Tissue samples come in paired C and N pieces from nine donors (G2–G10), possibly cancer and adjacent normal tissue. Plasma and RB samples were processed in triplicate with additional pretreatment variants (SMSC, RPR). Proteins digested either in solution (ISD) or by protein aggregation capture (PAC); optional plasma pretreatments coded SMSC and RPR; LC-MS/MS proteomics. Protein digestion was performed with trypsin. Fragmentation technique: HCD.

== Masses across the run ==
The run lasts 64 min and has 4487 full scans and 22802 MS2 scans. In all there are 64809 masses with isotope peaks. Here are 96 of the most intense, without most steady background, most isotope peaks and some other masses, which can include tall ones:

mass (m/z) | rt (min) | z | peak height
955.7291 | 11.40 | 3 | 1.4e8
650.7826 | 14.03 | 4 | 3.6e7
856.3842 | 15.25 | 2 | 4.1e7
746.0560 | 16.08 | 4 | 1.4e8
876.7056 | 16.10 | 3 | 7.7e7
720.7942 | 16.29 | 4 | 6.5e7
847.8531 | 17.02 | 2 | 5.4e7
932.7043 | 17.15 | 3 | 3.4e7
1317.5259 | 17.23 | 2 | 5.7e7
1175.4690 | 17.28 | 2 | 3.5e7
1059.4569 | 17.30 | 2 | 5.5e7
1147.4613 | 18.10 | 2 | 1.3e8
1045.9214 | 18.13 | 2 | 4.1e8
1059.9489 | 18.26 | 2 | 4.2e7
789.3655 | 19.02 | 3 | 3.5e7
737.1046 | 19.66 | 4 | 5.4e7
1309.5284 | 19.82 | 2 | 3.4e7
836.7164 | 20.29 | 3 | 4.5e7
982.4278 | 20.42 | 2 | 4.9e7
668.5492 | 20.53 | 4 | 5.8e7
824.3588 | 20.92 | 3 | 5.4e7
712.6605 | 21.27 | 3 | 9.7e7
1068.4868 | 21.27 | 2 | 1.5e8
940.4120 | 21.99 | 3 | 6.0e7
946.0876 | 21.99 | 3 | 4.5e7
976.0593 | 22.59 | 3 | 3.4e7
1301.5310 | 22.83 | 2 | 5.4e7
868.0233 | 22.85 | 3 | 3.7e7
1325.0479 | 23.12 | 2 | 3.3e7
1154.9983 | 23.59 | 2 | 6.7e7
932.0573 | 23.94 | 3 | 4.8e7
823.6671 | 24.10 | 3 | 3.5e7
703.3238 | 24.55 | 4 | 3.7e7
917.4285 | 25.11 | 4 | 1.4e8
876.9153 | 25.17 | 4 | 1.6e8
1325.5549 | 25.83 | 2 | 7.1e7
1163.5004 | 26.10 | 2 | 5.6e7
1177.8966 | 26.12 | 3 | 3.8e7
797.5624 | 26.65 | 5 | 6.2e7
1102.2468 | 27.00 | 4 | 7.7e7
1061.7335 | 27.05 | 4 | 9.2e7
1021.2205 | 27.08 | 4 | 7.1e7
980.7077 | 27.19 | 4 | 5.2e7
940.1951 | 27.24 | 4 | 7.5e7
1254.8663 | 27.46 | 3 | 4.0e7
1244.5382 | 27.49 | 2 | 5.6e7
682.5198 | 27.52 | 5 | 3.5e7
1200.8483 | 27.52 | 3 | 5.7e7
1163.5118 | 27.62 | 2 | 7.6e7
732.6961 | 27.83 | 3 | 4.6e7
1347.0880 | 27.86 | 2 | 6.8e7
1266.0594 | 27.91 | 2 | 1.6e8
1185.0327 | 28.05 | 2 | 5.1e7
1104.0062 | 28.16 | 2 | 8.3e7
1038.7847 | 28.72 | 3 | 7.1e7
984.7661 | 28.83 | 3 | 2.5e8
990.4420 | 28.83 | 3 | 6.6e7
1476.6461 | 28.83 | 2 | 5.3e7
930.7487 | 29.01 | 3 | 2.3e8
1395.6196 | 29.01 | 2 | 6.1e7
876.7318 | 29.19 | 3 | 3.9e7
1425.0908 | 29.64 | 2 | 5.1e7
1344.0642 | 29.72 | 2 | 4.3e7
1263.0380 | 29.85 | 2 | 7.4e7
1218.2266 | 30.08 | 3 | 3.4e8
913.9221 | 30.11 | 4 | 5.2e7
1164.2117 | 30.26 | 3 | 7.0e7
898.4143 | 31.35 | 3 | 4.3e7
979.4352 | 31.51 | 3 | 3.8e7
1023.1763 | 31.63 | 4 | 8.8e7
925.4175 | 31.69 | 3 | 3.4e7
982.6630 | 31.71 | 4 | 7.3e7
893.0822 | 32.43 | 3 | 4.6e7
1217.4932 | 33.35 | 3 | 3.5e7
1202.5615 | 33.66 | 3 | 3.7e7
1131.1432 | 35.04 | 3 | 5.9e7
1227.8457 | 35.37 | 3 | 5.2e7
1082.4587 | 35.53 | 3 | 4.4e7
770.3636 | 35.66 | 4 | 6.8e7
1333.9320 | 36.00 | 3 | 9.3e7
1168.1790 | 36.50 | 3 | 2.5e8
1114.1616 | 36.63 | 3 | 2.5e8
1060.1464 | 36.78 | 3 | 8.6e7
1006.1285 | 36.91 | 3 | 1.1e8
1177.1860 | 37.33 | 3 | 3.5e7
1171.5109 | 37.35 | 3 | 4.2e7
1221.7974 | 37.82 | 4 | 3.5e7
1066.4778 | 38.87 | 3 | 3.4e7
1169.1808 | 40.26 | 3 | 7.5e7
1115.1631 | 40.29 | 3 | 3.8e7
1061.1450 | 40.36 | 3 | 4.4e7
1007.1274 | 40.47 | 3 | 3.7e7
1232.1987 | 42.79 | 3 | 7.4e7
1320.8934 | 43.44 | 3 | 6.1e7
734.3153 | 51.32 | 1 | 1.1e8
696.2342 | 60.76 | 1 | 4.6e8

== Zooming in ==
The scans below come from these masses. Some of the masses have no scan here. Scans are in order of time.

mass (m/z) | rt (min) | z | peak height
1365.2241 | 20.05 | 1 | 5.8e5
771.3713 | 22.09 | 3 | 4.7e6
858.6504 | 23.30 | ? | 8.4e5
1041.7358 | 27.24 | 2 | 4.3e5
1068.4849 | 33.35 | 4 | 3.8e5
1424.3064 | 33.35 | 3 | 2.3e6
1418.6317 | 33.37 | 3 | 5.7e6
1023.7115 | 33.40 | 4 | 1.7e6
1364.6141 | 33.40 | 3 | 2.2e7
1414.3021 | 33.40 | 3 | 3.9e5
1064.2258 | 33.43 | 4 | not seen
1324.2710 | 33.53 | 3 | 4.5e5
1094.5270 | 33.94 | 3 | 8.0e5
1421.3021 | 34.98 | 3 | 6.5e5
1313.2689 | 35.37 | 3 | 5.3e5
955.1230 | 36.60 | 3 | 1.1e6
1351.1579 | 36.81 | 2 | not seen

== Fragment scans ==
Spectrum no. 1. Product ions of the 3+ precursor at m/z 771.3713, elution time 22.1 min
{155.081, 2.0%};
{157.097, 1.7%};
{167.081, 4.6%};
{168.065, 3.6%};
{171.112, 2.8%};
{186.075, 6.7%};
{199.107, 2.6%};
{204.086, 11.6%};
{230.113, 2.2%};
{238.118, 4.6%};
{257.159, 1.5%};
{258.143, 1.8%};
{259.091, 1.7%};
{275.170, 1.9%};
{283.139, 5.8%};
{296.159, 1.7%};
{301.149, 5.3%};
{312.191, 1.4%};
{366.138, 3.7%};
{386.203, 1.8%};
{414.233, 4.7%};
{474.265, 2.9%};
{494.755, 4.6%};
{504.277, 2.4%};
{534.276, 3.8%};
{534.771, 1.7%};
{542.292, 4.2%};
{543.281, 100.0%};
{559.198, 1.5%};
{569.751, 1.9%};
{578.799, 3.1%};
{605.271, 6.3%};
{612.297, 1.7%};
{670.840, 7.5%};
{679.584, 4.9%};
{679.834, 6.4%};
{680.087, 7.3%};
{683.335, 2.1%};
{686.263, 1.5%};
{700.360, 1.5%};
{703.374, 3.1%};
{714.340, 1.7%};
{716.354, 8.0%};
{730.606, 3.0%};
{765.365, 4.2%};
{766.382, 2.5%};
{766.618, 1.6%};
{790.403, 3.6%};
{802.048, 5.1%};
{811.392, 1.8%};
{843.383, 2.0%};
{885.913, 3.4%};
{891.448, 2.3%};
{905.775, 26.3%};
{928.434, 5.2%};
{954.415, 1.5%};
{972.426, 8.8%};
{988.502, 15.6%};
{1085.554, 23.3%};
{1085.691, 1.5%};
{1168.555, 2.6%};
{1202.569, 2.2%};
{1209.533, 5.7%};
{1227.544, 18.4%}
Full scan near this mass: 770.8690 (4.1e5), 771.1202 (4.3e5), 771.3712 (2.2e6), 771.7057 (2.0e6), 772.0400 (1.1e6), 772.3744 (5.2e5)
Top hit: ATQLQGDEEPSAPPTSTQAQQK (prob. 0.99)
Assignments:
ion	m/z
y10^2	543.281
y10	1085.554
b12	1227.544
y9	988.502
b9	972.426
y13^2	670.840
b3-H2O	283.139
b12-H2O	1209.533
b3	301.149
b4	414.233
y9^2	494.755
b5	542.292
precursor-H2O^3	765.365
y10-H2O^2	534.276
y7	790.403
y17^2	885.913
y6	703.374
y11^2	578.799
y4	474.265
int. PT-CO	171.112
int. PT	199.107
y8	891.448
int. TQ	230.113
b8	843.383
b2-H2O	155.081
y2	275.170
y2-NH3	258.143
y3-NH3	386.203
int. PPT	296.159
b7	714.340
int. PPTSTQ	612.297
int. EE	259.091
y10-NH3^2	534.771
b9-H2O	954.415
y2-H2O	257.159

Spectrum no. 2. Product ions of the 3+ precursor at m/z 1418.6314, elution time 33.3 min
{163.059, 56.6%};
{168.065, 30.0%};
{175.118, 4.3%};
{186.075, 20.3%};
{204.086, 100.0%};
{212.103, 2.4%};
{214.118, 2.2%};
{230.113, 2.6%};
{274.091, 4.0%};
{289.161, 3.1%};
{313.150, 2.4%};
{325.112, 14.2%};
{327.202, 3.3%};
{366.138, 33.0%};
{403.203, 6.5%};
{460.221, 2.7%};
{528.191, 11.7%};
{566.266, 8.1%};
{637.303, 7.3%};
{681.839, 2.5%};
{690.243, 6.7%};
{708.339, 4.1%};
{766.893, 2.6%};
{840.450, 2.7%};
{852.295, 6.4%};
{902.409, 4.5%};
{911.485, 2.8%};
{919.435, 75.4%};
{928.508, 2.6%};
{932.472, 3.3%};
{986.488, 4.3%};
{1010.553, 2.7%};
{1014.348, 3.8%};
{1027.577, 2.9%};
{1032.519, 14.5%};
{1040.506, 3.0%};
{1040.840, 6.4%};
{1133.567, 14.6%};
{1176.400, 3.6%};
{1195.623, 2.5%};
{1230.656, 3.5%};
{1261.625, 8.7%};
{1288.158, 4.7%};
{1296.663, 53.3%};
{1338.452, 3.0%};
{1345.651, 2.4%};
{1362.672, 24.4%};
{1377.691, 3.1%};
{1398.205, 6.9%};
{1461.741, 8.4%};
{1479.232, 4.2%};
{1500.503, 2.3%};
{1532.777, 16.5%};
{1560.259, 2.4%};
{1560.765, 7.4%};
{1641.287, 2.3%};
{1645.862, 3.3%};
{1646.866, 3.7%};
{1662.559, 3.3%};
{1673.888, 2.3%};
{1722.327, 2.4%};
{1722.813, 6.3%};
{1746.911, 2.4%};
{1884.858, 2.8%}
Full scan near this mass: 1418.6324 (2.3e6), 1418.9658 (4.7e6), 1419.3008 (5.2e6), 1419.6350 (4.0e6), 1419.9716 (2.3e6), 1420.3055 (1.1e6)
Top hit: VNLTTNTIAVTQTLPNAAYNNR plus an N-glycan near 1865 Da; its composition is open (prob. 0.90)
Assignments:
ion	m/z
HexNAc oxonium	204.086
y8	919.435
Y1^2	1296.663
HexHexNAc oxonium	366.138
HexNAc-2H2O oxonium	168.065
y12	1362.672
HexNAc-H2O oxonium	186.075
y14	1532.777
y10	1133.567
y9	1032.519
Hex2HexNAc oxonium	528.191
y11	1261.625
y13	1461.741
y4	566.266
Y4^2 M+1	1560.765
y5	637.303
Y2^2	1398.205
y3	403.203
Y4^3 M+1	1040.840
y8-NH3	902.409
Y3^3	986.488
y1	175.118
Y3^2	1479.232
y6	708.339
y15 M+1	1646.866
Y2^3	932.472
y15	1645.862
b3	327.202
y2	289.161
Y4^3	1040.506
b10	1027.577
b9-NH3	911.485
b10-NH3	1010.553
y8^2	460.221
b8-NH3	840.450
y14^2	766.893
int. TQ	230.113
b9	928.508
y12^2	681.839
Y4^2	1560.259
y16	1746.911
int. PN	212.103
y12-NH3	1345.651
Y5^2	1641.287
b2	214.118

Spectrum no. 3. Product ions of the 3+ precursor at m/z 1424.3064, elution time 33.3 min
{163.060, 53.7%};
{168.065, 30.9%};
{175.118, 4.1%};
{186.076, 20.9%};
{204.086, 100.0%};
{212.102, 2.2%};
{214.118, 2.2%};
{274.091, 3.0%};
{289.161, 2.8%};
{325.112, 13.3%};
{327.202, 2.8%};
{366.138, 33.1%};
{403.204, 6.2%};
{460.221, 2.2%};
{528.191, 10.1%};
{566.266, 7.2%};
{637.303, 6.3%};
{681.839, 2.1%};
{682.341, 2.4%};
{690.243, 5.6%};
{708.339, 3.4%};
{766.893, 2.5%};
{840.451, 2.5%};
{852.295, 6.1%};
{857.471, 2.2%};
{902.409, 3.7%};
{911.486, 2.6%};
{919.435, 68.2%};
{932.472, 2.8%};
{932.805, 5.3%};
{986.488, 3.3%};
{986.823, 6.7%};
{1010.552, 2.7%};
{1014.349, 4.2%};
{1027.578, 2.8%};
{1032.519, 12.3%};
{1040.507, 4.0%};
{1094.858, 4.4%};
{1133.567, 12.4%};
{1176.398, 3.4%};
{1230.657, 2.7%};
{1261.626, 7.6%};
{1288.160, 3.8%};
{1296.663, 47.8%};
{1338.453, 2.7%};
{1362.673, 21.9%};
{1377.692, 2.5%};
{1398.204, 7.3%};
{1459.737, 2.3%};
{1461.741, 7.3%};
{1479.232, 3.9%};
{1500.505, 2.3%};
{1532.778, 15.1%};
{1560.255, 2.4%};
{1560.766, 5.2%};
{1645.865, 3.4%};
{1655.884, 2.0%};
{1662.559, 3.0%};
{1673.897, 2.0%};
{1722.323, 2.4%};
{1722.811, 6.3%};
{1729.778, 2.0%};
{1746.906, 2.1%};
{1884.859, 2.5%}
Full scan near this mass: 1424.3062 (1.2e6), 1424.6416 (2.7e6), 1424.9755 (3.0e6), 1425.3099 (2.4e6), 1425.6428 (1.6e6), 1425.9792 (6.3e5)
Top hit: VNLTTNTIAVTQTLPNAAYNNR carrying about 1882 Da of N-glycan of unsettled composition (prob. 0.90)
Assignments:
ion	m/z
HexNAc oxonium	204.086
y8	919.435
Y1^2	1296.663
HexHexNAc oxonium	366.138
HexNAc-2H2O oxonium	168.065
y12	1362.673
HexNAc-H2O oxonium	186.076
y14	1532.778
y10	1133.567
y9	1032.519
Hex2HexNAc oxonium	528.191
y11	1261.626
y13	1461.741
Y2^2	1398.204
y4	566.266
Y3^3 M+1	986.823
y5	637.303
y3	403.204
Y2^3 M+1	932.805
Y4^2 M+1	1560.766
y1	175.118
Y4^3	1040.507
Y3^2	1479.232
y8-NH3	902.409
y15	1645.865
y6	708.339
Y3^3	986.488
NeuAc-H2O oxonium	274.091
y2	289.161
b10	1027.578
Y2^3	932.472
b3	327.202
b10-NH3	1010.552
b9-NH3	911.486
y14^2	766.893
b8-NH3	840.451
y12^2 M+1	682.341
Y4^2	1560.255
b2	214.118
b8	857.471
y8^2	460.221
int. PN	212.102
y12^2	681.839
y16	1746.906

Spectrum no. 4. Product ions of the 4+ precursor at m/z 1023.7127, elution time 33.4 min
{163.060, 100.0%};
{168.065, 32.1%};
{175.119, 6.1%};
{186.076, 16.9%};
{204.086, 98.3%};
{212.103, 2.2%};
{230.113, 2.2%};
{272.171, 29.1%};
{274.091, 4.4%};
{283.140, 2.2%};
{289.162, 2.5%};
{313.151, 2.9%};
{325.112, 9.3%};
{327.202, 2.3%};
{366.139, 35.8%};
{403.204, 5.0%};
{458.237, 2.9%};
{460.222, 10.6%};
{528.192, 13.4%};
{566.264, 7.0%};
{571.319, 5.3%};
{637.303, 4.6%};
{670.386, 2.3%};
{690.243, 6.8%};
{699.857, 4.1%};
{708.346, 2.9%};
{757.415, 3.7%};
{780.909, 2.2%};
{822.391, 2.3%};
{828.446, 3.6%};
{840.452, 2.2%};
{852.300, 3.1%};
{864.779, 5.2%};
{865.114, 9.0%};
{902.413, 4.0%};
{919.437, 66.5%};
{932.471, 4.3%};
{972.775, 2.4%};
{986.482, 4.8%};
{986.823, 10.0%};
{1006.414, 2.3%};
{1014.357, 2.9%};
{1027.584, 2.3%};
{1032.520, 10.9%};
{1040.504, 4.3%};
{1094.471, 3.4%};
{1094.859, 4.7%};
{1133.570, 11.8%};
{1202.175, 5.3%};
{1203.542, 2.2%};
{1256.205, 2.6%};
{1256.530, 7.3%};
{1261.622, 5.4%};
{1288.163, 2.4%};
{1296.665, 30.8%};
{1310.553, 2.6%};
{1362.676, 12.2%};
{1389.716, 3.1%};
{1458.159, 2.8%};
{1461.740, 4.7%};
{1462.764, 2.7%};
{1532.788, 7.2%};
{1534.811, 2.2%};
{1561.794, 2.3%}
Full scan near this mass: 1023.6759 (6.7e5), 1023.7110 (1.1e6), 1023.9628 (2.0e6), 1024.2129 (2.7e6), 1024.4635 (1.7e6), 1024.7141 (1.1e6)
Top hit: VNLTTNTIAVTQTLPNAAYNNR carrying about 1703 Da of N-glycan of unsettled composition (prob. 0.90)
Assignments:
ion	m/z
HexNAc oxonium	204.086
y8	919.437
HexHexNAc oxonium	366.139
HexNAc-2H2O oxonium	168.065
Y1^2	1296.665
HexNAc-H2O oxonium	186.076
Hex2HexNAc oxonium	528.192
y12	1362.676
y10	1133.570
y9	1032.520
y8^2	460.222
Y3^3 M+1	986.823
Y1^3 M+1	865.114
y14	1532.788
y4	566.264
y1	175.119
y11	1261.622
Y1^3	864.779
y3	403.204
Y3^3	986.482
y13	1461.740
y5	637.303
Y4^3	1040.504
Y2^3	932.471
y8-NH3	902.413
y6	708.346
y2	289.162
b3	327.202
y7	822.391
b10	1027.584
int. PN	212.103
int. PNA	283.140
b8-NH3	840.452
int. TQ	230.113

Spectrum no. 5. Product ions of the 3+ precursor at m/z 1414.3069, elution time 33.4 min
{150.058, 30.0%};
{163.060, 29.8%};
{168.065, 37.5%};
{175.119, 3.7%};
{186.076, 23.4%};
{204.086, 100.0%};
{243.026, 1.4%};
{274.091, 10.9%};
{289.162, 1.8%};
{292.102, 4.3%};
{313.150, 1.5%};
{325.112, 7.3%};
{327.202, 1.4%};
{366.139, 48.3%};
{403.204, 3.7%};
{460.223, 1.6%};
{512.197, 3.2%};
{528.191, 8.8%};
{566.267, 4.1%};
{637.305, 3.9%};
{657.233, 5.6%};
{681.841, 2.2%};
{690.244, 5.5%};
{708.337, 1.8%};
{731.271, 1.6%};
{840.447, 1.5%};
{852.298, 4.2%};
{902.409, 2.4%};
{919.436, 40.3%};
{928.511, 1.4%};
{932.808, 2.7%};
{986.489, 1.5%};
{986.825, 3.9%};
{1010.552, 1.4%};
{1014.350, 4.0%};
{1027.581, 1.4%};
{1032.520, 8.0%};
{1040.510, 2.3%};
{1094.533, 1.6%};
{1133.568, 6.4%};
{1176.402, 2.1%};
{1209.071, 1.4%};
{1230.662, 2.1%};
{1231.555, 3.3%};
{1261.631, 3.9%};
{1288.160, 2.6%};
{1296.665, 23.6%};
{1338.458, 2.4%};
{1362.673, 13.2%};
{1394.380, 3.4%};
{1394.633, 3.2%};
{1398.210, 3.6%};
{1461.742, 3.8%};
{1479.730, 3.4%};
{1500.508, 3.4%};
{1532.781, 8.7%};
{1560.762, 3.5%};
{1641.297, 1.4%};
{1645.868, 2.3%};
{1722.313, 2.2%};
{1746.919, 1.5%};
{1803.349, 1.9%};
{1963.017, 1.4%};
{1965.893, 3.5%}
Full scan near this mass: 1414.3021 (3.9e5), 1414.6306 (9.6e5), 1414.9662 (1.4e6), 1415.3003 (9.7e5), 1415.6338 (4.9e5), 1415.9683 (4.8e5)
Top hit: VNLTTNTIAVTQTLPNAAYNNR with an N-glycan of about 1851 Da, composition not settled, taking the precursor as the M+1 isotope peak (prob. 0.90)
Assignments:
ion	m/z
HexNAc oxonium	204.086
HexHexNAc oxonium	366.139
y8	919.436
HexNAc-2H2O oxonium	168.065
Y1^2	1296.665
HexNAc-H2O oxonium	186.076
y12	1362.673
Hex2HexNAc oxonium	528.191
y14	1532.781
y9	1032.520
y10	1133.568
y4	566.267
y11	1261.631
y5	637.305
Y3^3 M+1	986.825
y13	1461.742
y3	403.204
y1	175.119
Y2^2	1398.210
HexHexNAcFuc oxonium	512.197
y8-NH3	902.409
y15	1645.868
Y4^3	1040.510
y12^2	681.841
y2	289.162
y6	708.337
Y5^3	1094.533
y8^2	460.223
b8-NH3	840.447
Y3^3	986.489
y16	1746.919
b10	1027.581
Y5^2	1641.297
b10-NH3	1010.552
b3	327.202
b9	928.511

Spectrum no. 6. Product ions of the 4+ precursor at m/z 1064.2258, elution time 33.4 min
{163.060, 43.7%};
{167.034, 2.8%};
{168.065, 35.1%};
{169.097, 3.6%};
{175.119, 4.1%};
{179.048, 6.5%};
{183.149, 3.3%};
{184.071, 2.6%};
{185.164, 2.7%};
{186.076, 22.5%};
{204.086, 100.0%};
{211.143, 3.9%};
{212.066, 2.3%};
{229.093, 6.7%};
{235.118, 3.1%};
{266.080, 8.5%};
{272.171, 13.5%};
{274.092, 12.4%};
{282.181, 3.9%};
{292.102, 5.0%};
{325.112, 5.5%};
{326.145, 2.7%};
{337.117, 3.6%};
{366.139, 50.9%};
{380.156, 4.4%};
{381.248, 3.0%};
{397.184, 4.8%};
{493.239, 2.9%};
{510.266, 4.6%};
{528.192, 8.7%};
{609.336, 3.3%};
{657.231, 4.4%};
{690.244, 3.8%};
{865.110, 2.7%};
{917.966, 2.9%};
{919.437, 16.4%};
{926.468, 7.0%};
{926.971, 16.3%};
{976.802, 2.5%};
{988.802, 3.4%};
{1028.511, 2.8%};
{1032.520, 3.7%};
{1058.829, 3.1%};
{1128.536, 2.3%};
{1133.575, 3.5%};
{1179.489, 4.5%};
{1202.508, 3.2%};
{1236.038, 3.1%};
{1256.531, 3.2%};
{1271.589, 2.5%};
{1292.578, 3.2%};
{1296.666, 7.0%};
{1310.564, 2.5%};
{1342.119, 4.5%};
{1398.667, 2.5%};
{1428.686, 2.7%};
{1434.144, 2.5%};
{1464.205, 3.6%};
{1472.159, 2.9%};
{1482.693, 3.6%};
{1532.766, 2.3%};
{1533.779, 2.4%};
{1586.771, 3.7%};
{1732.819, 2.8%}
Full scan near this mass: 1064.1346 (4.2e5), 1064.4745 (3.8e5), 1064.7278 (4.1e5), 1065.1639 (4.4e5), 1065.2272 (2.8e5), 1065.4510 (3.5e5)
Top hit: no reliable match

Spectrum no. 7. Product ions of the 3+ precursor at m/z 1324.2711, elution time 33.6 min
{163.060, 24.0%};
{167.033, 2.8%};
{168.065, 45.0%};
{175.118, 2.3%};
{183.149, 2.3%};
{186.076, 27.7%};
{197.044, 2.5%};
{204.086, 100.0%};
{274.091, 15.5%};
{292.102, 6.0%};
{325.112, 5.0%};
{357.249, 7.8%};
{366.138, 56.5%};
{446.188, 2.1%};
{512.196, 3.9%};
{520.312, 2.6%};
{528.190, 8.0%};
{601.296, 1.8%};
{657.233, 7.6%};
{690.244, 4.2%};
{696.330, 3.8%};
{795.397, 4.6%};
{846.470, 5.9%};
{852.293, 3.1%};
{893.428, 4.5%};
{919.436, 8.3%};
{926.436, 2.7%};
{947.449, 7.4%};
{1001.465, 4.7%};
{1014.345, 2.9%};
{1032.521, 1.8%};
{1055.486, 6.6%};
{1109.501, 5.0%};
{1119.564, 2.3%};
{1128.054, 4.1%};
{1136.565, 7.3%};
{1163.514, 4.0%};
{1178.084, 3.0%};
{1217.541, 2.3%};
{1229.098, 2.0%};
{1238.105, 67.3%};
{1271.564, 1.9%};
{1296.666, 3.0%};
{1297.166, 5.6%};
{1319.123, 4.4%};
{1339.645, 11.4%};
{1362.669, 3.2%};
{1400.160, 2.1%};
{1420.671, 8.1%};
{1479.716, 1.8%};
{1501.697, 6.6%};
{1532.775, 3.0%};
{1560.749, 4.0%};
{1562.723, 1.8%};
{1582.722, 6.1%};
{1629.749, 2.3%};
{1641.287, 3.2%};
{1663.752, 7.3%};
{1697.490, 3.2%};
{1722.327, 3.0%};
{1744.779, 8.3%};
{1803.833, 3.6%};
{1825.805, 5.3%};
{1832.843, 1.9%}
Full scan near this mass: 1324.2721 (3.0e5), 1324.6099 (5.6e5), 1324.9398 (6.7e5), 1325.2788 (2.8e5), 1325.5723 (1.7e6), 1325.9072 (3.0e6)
Top hit: VNLTTNTIAVTQTLPNAAYNNR carrying about 1582 Da of N-glycan of unsettled composition (prob. 0.90)
Assignments:
ion	m/z
HexNAc oxonium	204.086
HexHexNAc oxonium	366.138
HexNAc-2H2O oxonium	168.065
HexNAc-H2O oxonium	186.076
y8	919.436
Hex2HexNAc oxonium	528.190
Y1^2 M+1	1297.166
Y5^2	1641.287
y12	1362.669
Y1^2	1296.666
y14	1532.775
y1	175.118
y9	1032.521

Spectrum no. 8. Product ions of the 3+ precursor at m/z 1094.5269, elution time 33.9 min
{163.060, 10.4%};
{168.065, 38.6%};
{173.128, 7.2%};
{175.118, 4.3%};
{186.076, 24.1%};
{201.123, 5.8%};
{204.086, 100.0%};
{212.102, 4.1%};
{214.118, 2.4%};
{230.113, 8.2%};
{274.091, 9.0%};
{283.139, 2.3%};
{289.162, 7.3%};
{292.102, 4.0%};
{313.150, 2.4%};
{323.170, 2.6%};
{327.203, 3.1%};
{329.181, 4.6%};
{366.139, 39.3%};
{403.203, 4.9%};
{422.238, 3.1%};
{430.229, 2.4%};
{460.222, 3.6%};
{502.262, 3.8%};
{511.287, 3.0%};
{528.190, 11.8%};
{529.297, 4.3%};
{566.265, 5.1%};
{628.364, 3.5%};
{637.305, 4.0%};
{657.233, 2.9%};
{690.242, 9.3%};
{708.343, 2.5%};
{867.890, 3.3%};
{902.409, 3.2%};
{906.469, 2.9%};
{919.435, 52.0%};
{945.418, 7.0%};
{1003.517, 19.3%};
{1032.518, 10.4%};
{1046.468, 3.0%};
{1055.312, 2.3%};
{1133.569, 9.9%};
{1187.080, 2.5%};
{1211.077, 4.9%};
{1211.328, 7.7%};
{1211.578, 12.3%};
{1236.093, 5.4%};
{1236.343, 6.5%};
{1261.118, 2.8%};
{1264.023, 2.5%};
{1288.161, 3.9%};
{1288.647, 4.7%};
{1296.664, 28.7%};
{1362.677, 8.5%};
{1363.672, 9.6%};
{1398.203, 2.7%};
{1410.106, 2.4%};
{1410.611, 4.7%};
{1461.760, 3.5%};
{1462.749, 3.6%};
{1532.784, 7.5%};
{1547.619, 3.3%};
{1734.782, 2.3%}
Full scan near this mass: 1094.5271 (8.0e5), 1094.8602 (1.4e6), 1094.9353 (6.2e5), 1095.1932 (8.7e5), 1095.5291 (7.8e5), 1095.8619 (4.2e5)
Top hit: VNLTTNTIAVTQTLPNAAYNNR carrying about 892 Da of N-glycan of unsettled composition (prob. 0.90)
Assignments:
ion	m/z
HexNAc oxonium	204.086
y8	919.435
HexHexNAc oxonium	366.139
HexNAc-2H2O oxonium	168.065
Y1^2	1296.664
HexNAc-H2O oxonium	186.076
Hex2HexNAc oxonium	528.190
y9	1032.518
y10	1133.569
y12 M+1	1363.672
y12	1362.677
int. TQ	230.113
y14	1532.784
y2	289.162
int. VT-CO	173.128
int. VT	201.123
y4	566.265
y3	403.203
int. NLT	329.181
y1	175.118
b5	529.297
int. PN	212.102
y5	637.305
y8^2	460.222
y13	1461.760
y8-NH3	902.409
b3	327.203
b5-H2O	511.287
Y2^2	1398.203
y6	708.343
b2	214.118
int. NLTT	430.229
int. PNA	283.139

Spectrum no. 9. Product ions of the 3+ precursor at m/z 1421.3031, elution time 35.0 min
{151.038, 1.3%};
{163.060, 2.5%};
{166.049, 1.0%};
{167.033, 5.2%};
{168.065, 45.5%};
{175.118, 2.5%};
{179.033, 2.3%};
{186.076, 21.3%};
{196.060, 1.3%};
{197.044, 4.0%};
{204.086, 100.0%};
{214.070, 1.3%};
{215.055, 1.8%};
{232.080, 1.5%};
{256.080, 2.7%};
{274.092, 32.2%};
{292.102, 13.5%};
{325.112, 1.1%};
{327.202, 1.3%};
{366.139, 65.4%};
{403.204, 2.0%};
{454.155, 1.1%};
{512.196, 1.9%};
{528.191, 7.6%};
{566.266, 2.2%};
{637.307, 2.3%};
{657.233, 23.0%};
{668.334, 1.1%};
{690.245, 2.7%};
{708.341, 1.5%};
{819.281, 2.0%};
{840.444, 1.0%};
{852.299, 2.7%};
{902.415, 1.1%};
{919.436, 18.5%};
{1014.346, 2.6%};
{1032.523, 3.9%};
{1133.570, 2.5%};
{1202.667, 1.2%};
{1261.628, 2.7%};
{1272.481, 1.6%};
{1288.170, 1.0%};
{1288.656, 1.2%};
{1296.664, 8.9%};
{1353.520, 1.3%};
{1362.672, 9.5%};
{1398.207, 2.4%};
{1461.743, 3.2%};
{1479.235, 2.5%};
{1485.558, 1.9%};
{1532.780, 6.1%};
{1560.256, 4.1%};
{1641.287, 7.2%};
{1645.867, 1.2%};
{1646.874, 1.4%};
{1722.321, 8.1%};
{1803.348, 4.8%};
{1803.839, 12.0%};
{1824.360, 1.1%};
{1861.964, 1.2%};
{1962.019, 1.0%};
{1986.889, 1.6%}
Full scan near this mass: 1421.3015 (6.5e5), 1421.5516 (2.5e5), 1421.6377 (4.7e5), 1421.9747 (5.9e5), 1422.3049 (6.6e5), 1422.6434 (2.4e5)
Top hit: VNLTTNTIAVTQTLPNAAYNNR with an N-glycan of about 1873 Da, composition not settled (prob. 0.90)
Assignments:
ion	m/z
HexNAc oxonium	204.086
HexHexNAc oxonium	366.139
HexNAc-2H2O oxonium	168.065
NeuAc-H2O oxonium	274.092
HexHexNAcNeuAc oxonium	657.233
HexNAc-H2O oxonium	186.076
y8	919.436
NeuAc oxonium	292.102
y12	1362.672
Y1^2	1296.664
Hex2HexNAc oxonium	528.191
Y5^2	1641.287
y14	1532.780
Y4^2	1560.256
y9	1032.523
y13	1461.743
y11	1261.628
y10	1133.570
y1	175.118
Y3^2	1479.235
Y2^2	1398.207
y5	637.307
y4	566.266
y3	403.204
y6	708.341
y15 M+1	1646.874
b3	327.202
y15	1645.867
y8-NH3	902.415
y18	1962.019
b8-NH3	840.444

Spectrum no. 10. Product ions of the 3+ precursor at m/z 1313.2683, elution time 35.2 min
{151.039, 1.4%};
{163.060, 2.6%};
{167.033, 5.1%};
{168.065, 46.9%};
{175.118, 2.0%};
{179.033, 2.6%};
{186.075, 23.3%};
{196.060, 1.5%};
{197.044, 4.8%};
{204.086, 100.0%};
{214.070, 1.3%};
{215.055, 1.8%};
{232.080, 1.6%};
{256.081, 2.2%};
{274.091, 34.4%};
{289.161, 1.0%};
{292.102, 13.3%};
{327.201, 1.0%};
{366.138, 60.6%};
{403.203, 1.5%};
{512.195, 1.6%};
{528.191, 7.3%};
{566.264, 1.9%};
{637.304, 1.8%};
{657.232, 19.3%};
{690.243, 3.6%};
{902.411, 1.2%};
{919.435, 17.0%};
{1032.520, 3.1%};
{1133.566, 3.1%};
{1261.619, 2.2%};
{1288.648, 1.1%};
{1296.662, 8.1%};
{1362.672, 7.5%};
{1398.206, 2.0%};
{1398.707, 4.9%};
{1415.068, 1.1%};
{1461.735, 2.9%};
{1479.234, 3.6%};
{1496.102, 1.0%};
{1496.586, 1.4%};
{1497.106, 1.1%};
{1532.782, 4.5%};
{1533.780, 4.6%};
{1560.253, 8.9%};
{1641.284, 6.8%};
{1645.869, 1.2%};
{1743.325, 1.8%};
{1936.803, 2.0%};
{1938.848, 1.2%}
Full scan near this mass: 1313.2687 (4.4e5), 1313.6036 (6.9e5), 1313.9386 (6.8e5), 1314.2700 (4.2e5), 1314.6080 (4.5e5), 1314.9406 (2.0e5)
Top hit: VNLTTNTIAVTQTLPNAAYNNR plus an N-glycan near 1549 Da; its composition is open (prob. 0.90)
Assignments:
ion	m/z
HexNAc oxonium	204.086
HexHexNAc oxonium	366.138
HexNAc-2H2O oxonium	168.065
NeuAc-H2O oxonium	274.091
HexNAc-H2O oxonium	186.075
HexHexNAcNeuAc oxonium	657.232
y8	919.435
NeuAc oxonium	292.102
Y4^2	1560.253
Y1^2	1296.662
y12	1362.672
Hex2HexNAc oxonium	528.191
Y5^2	1641.284
Y2^2 M+1	1398.707
y14 M+1	1533.780
y14	1532.782
Y3^2	1479.234
y10	1133.566
y9	1032.520
y13	1461.735
y11	1261.619
Y2^2	1398.206
y1	175.118
y4	566.264
y5	637.304
y3	403.203
y15	1645.869
y8-NH3	902.411
b3	327.201
y2	289.161

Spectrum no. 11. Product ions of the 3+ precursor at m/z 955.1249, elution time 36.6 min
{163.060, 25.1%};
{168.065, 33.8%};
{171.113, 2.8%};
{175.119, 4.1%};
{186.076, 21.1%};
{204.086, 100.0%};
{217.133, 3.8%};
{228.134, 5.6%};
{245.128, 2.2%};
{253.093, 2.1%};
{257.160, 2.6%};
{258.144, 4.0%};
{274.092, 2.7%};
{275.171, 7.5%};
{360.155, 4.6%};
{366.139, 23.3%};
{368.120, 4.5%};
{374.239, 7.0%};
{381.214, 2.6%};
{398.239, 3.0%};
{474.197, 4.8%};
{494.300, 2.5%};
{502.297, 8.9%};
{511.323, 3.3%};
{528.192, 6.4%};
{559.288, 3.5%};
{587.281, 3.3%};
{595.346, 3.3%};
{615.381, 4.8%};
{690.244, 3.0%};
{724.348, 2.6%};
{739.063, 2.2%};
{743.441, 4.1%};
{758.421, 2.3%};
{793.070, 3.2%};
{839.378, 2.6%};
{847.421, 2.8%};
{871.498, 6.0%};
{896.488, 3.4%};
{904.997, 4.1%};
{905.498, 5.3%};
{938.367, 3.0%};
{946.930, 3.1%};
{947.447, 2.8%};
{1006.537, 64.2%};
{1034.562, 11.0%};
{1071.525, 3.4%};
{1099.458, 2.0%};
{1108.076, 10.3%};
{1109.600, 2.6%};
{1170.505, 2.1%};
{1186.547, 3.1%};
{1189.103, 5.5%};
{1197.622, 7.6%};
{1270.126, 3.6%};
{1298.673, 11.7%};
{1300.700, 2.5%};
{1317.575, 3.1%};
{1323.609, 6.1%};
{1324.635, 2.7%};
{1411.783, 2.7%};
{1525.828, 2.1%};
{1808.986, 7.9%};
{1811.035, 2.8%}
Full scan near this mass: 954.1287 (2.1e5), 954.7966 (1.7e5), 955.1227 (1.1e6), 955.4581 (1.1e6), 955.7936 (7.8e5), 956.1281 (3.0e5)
Top hit: GLLNLTYYQQIQVQK carrying about 1054 Da of N-glycan of unsettled composition (prob. 0.90)
Assignments:
ion	m/z
HexNAc oxonium	204.086
Y1^2	1006.537
HexNAc-2H2O oxonium	168.065
HexHexNAc oxonium	366.139
HexNAc-H2O oxonium	186.076
y10	1298.673
y8	1034.562
Y2^2	1108.076
y4	502.297
Y0	1808.986
y9	1197.622
y2	275.171
y3	374.239
Hex2HexNAc oxonium	528.192
y7	871.498
int. LN	228.134
Y3^2	1189.103
Y0^2 M+1	905.498
y5	615.381
Y0^2	904.997
y6	743.441
y2-NH3	258.144
Y4^2	1270.126
b5	511.323
b6-NH3	595.346
Y3^3	793.070
b4	398.239
b2	171.113
y2-H2O	257.160
b4-NH3	381.214
b5-NH3	494.300

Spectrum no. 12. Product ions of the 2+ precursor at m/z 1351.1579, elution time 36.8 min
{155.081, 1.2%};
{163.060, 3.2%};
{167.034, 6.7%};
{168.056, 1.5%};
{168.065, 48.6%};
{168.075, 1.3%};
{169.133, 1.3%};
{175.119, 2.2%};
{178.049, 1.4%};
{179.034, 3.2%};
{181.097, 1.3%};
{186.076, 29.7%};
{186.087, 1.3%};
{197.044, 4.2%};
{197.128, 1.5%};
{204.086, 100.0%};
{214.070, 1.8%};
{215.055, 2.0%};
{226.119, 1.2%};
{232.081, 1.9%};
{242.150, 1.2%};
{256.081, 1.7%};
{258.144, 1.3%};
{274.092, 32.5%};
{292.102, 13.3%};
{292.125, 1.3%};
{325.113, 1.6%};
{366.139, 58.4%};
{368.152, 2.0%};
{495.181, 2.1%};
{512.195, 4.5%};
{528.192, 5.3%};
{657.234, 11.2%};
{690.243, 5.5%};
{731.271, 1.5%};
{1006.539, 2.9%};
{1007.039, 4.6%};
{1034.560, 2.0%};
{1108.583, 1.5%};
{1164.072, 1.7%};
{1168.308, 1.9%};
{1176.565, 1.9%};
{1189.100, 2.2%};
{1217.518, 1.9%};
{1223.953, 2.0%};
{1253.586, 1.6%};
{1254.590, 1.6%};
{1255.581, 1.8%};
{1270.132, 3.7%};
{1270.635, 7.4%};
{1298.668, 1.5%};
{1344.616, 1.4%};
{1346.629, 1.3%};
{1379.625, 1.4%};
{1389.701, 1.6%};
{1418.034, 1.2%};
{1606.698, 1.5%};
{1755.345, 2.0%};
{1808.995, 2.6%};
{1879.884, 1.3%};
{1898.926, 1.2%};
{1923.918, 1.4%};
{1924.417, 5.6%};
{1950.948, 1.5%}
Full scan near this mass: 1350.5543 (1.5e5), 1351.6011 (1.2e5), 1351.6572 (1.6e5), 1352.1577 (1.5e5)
Top hit: no reliable match

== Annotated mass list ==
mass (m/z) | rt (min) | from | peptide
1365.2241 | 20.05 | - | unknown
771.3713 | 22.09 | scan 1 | ATQLQGDEEPSAPPTSTQAQQK
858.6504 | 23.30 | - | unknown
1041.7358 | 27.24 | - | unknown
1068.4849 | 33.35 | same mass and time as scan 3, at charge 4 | VNLTTNTIAVTQTLPNAAYNNR plus an N-glycan near 1882 Da; its composition is open
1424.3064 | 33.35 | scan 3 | VNLTTNTIAVTQTLPNAAYNNR carrying about 1882 Da of N-glycan of unsettled composition
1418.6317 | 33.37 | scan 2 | VNLTTNTIAVTQTLPNAAYNNR plus an N-glycan near 1865 Da; its composition is open
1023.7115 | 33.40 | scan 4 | VNLTTNTIAVTQTLPNAAYNNR, glycosylated (about 1703 Da of glycan, composition uncertain)
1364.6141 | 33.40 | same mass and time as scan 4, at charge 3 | VNLTTNTIAVTQTLPNAAYNNR plus an N-glycan near 1703 Da; its composition is open
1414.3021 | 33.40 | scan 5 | VNLTTNTIAVTQTLPNAAYNNR with an N-glycan of about 1851 Da, composition not settled, taking the precursor as the M+1 isotope peak
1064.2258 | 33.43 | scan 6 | unknown
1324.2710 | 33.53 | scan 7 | VNLTTNTIAVTQTLPNAAYNNR with an N-glycan of about 1582 Da, composition not settled
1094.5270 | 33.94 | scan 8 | VNLTTNTIAVTQTLPNAAYNNR, glycosylated (about 892 Da of glycan, composition uncertain)
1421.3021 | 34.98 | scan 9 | VNLTTNTIAVTQTLPNAAYNNR carrying about 1873 Da of N-glycan of unsettled composition
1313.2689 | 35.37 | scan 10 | VNLTTNTIAVTQTLPNAAYNNR plus an N-glycan near 1549 Da; its composition is open
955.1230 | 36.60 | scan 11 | GLLNLTYYQQIQVQK plus an N-glycan near 1054 Da; its composition is open
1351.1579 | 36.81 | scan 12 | unknown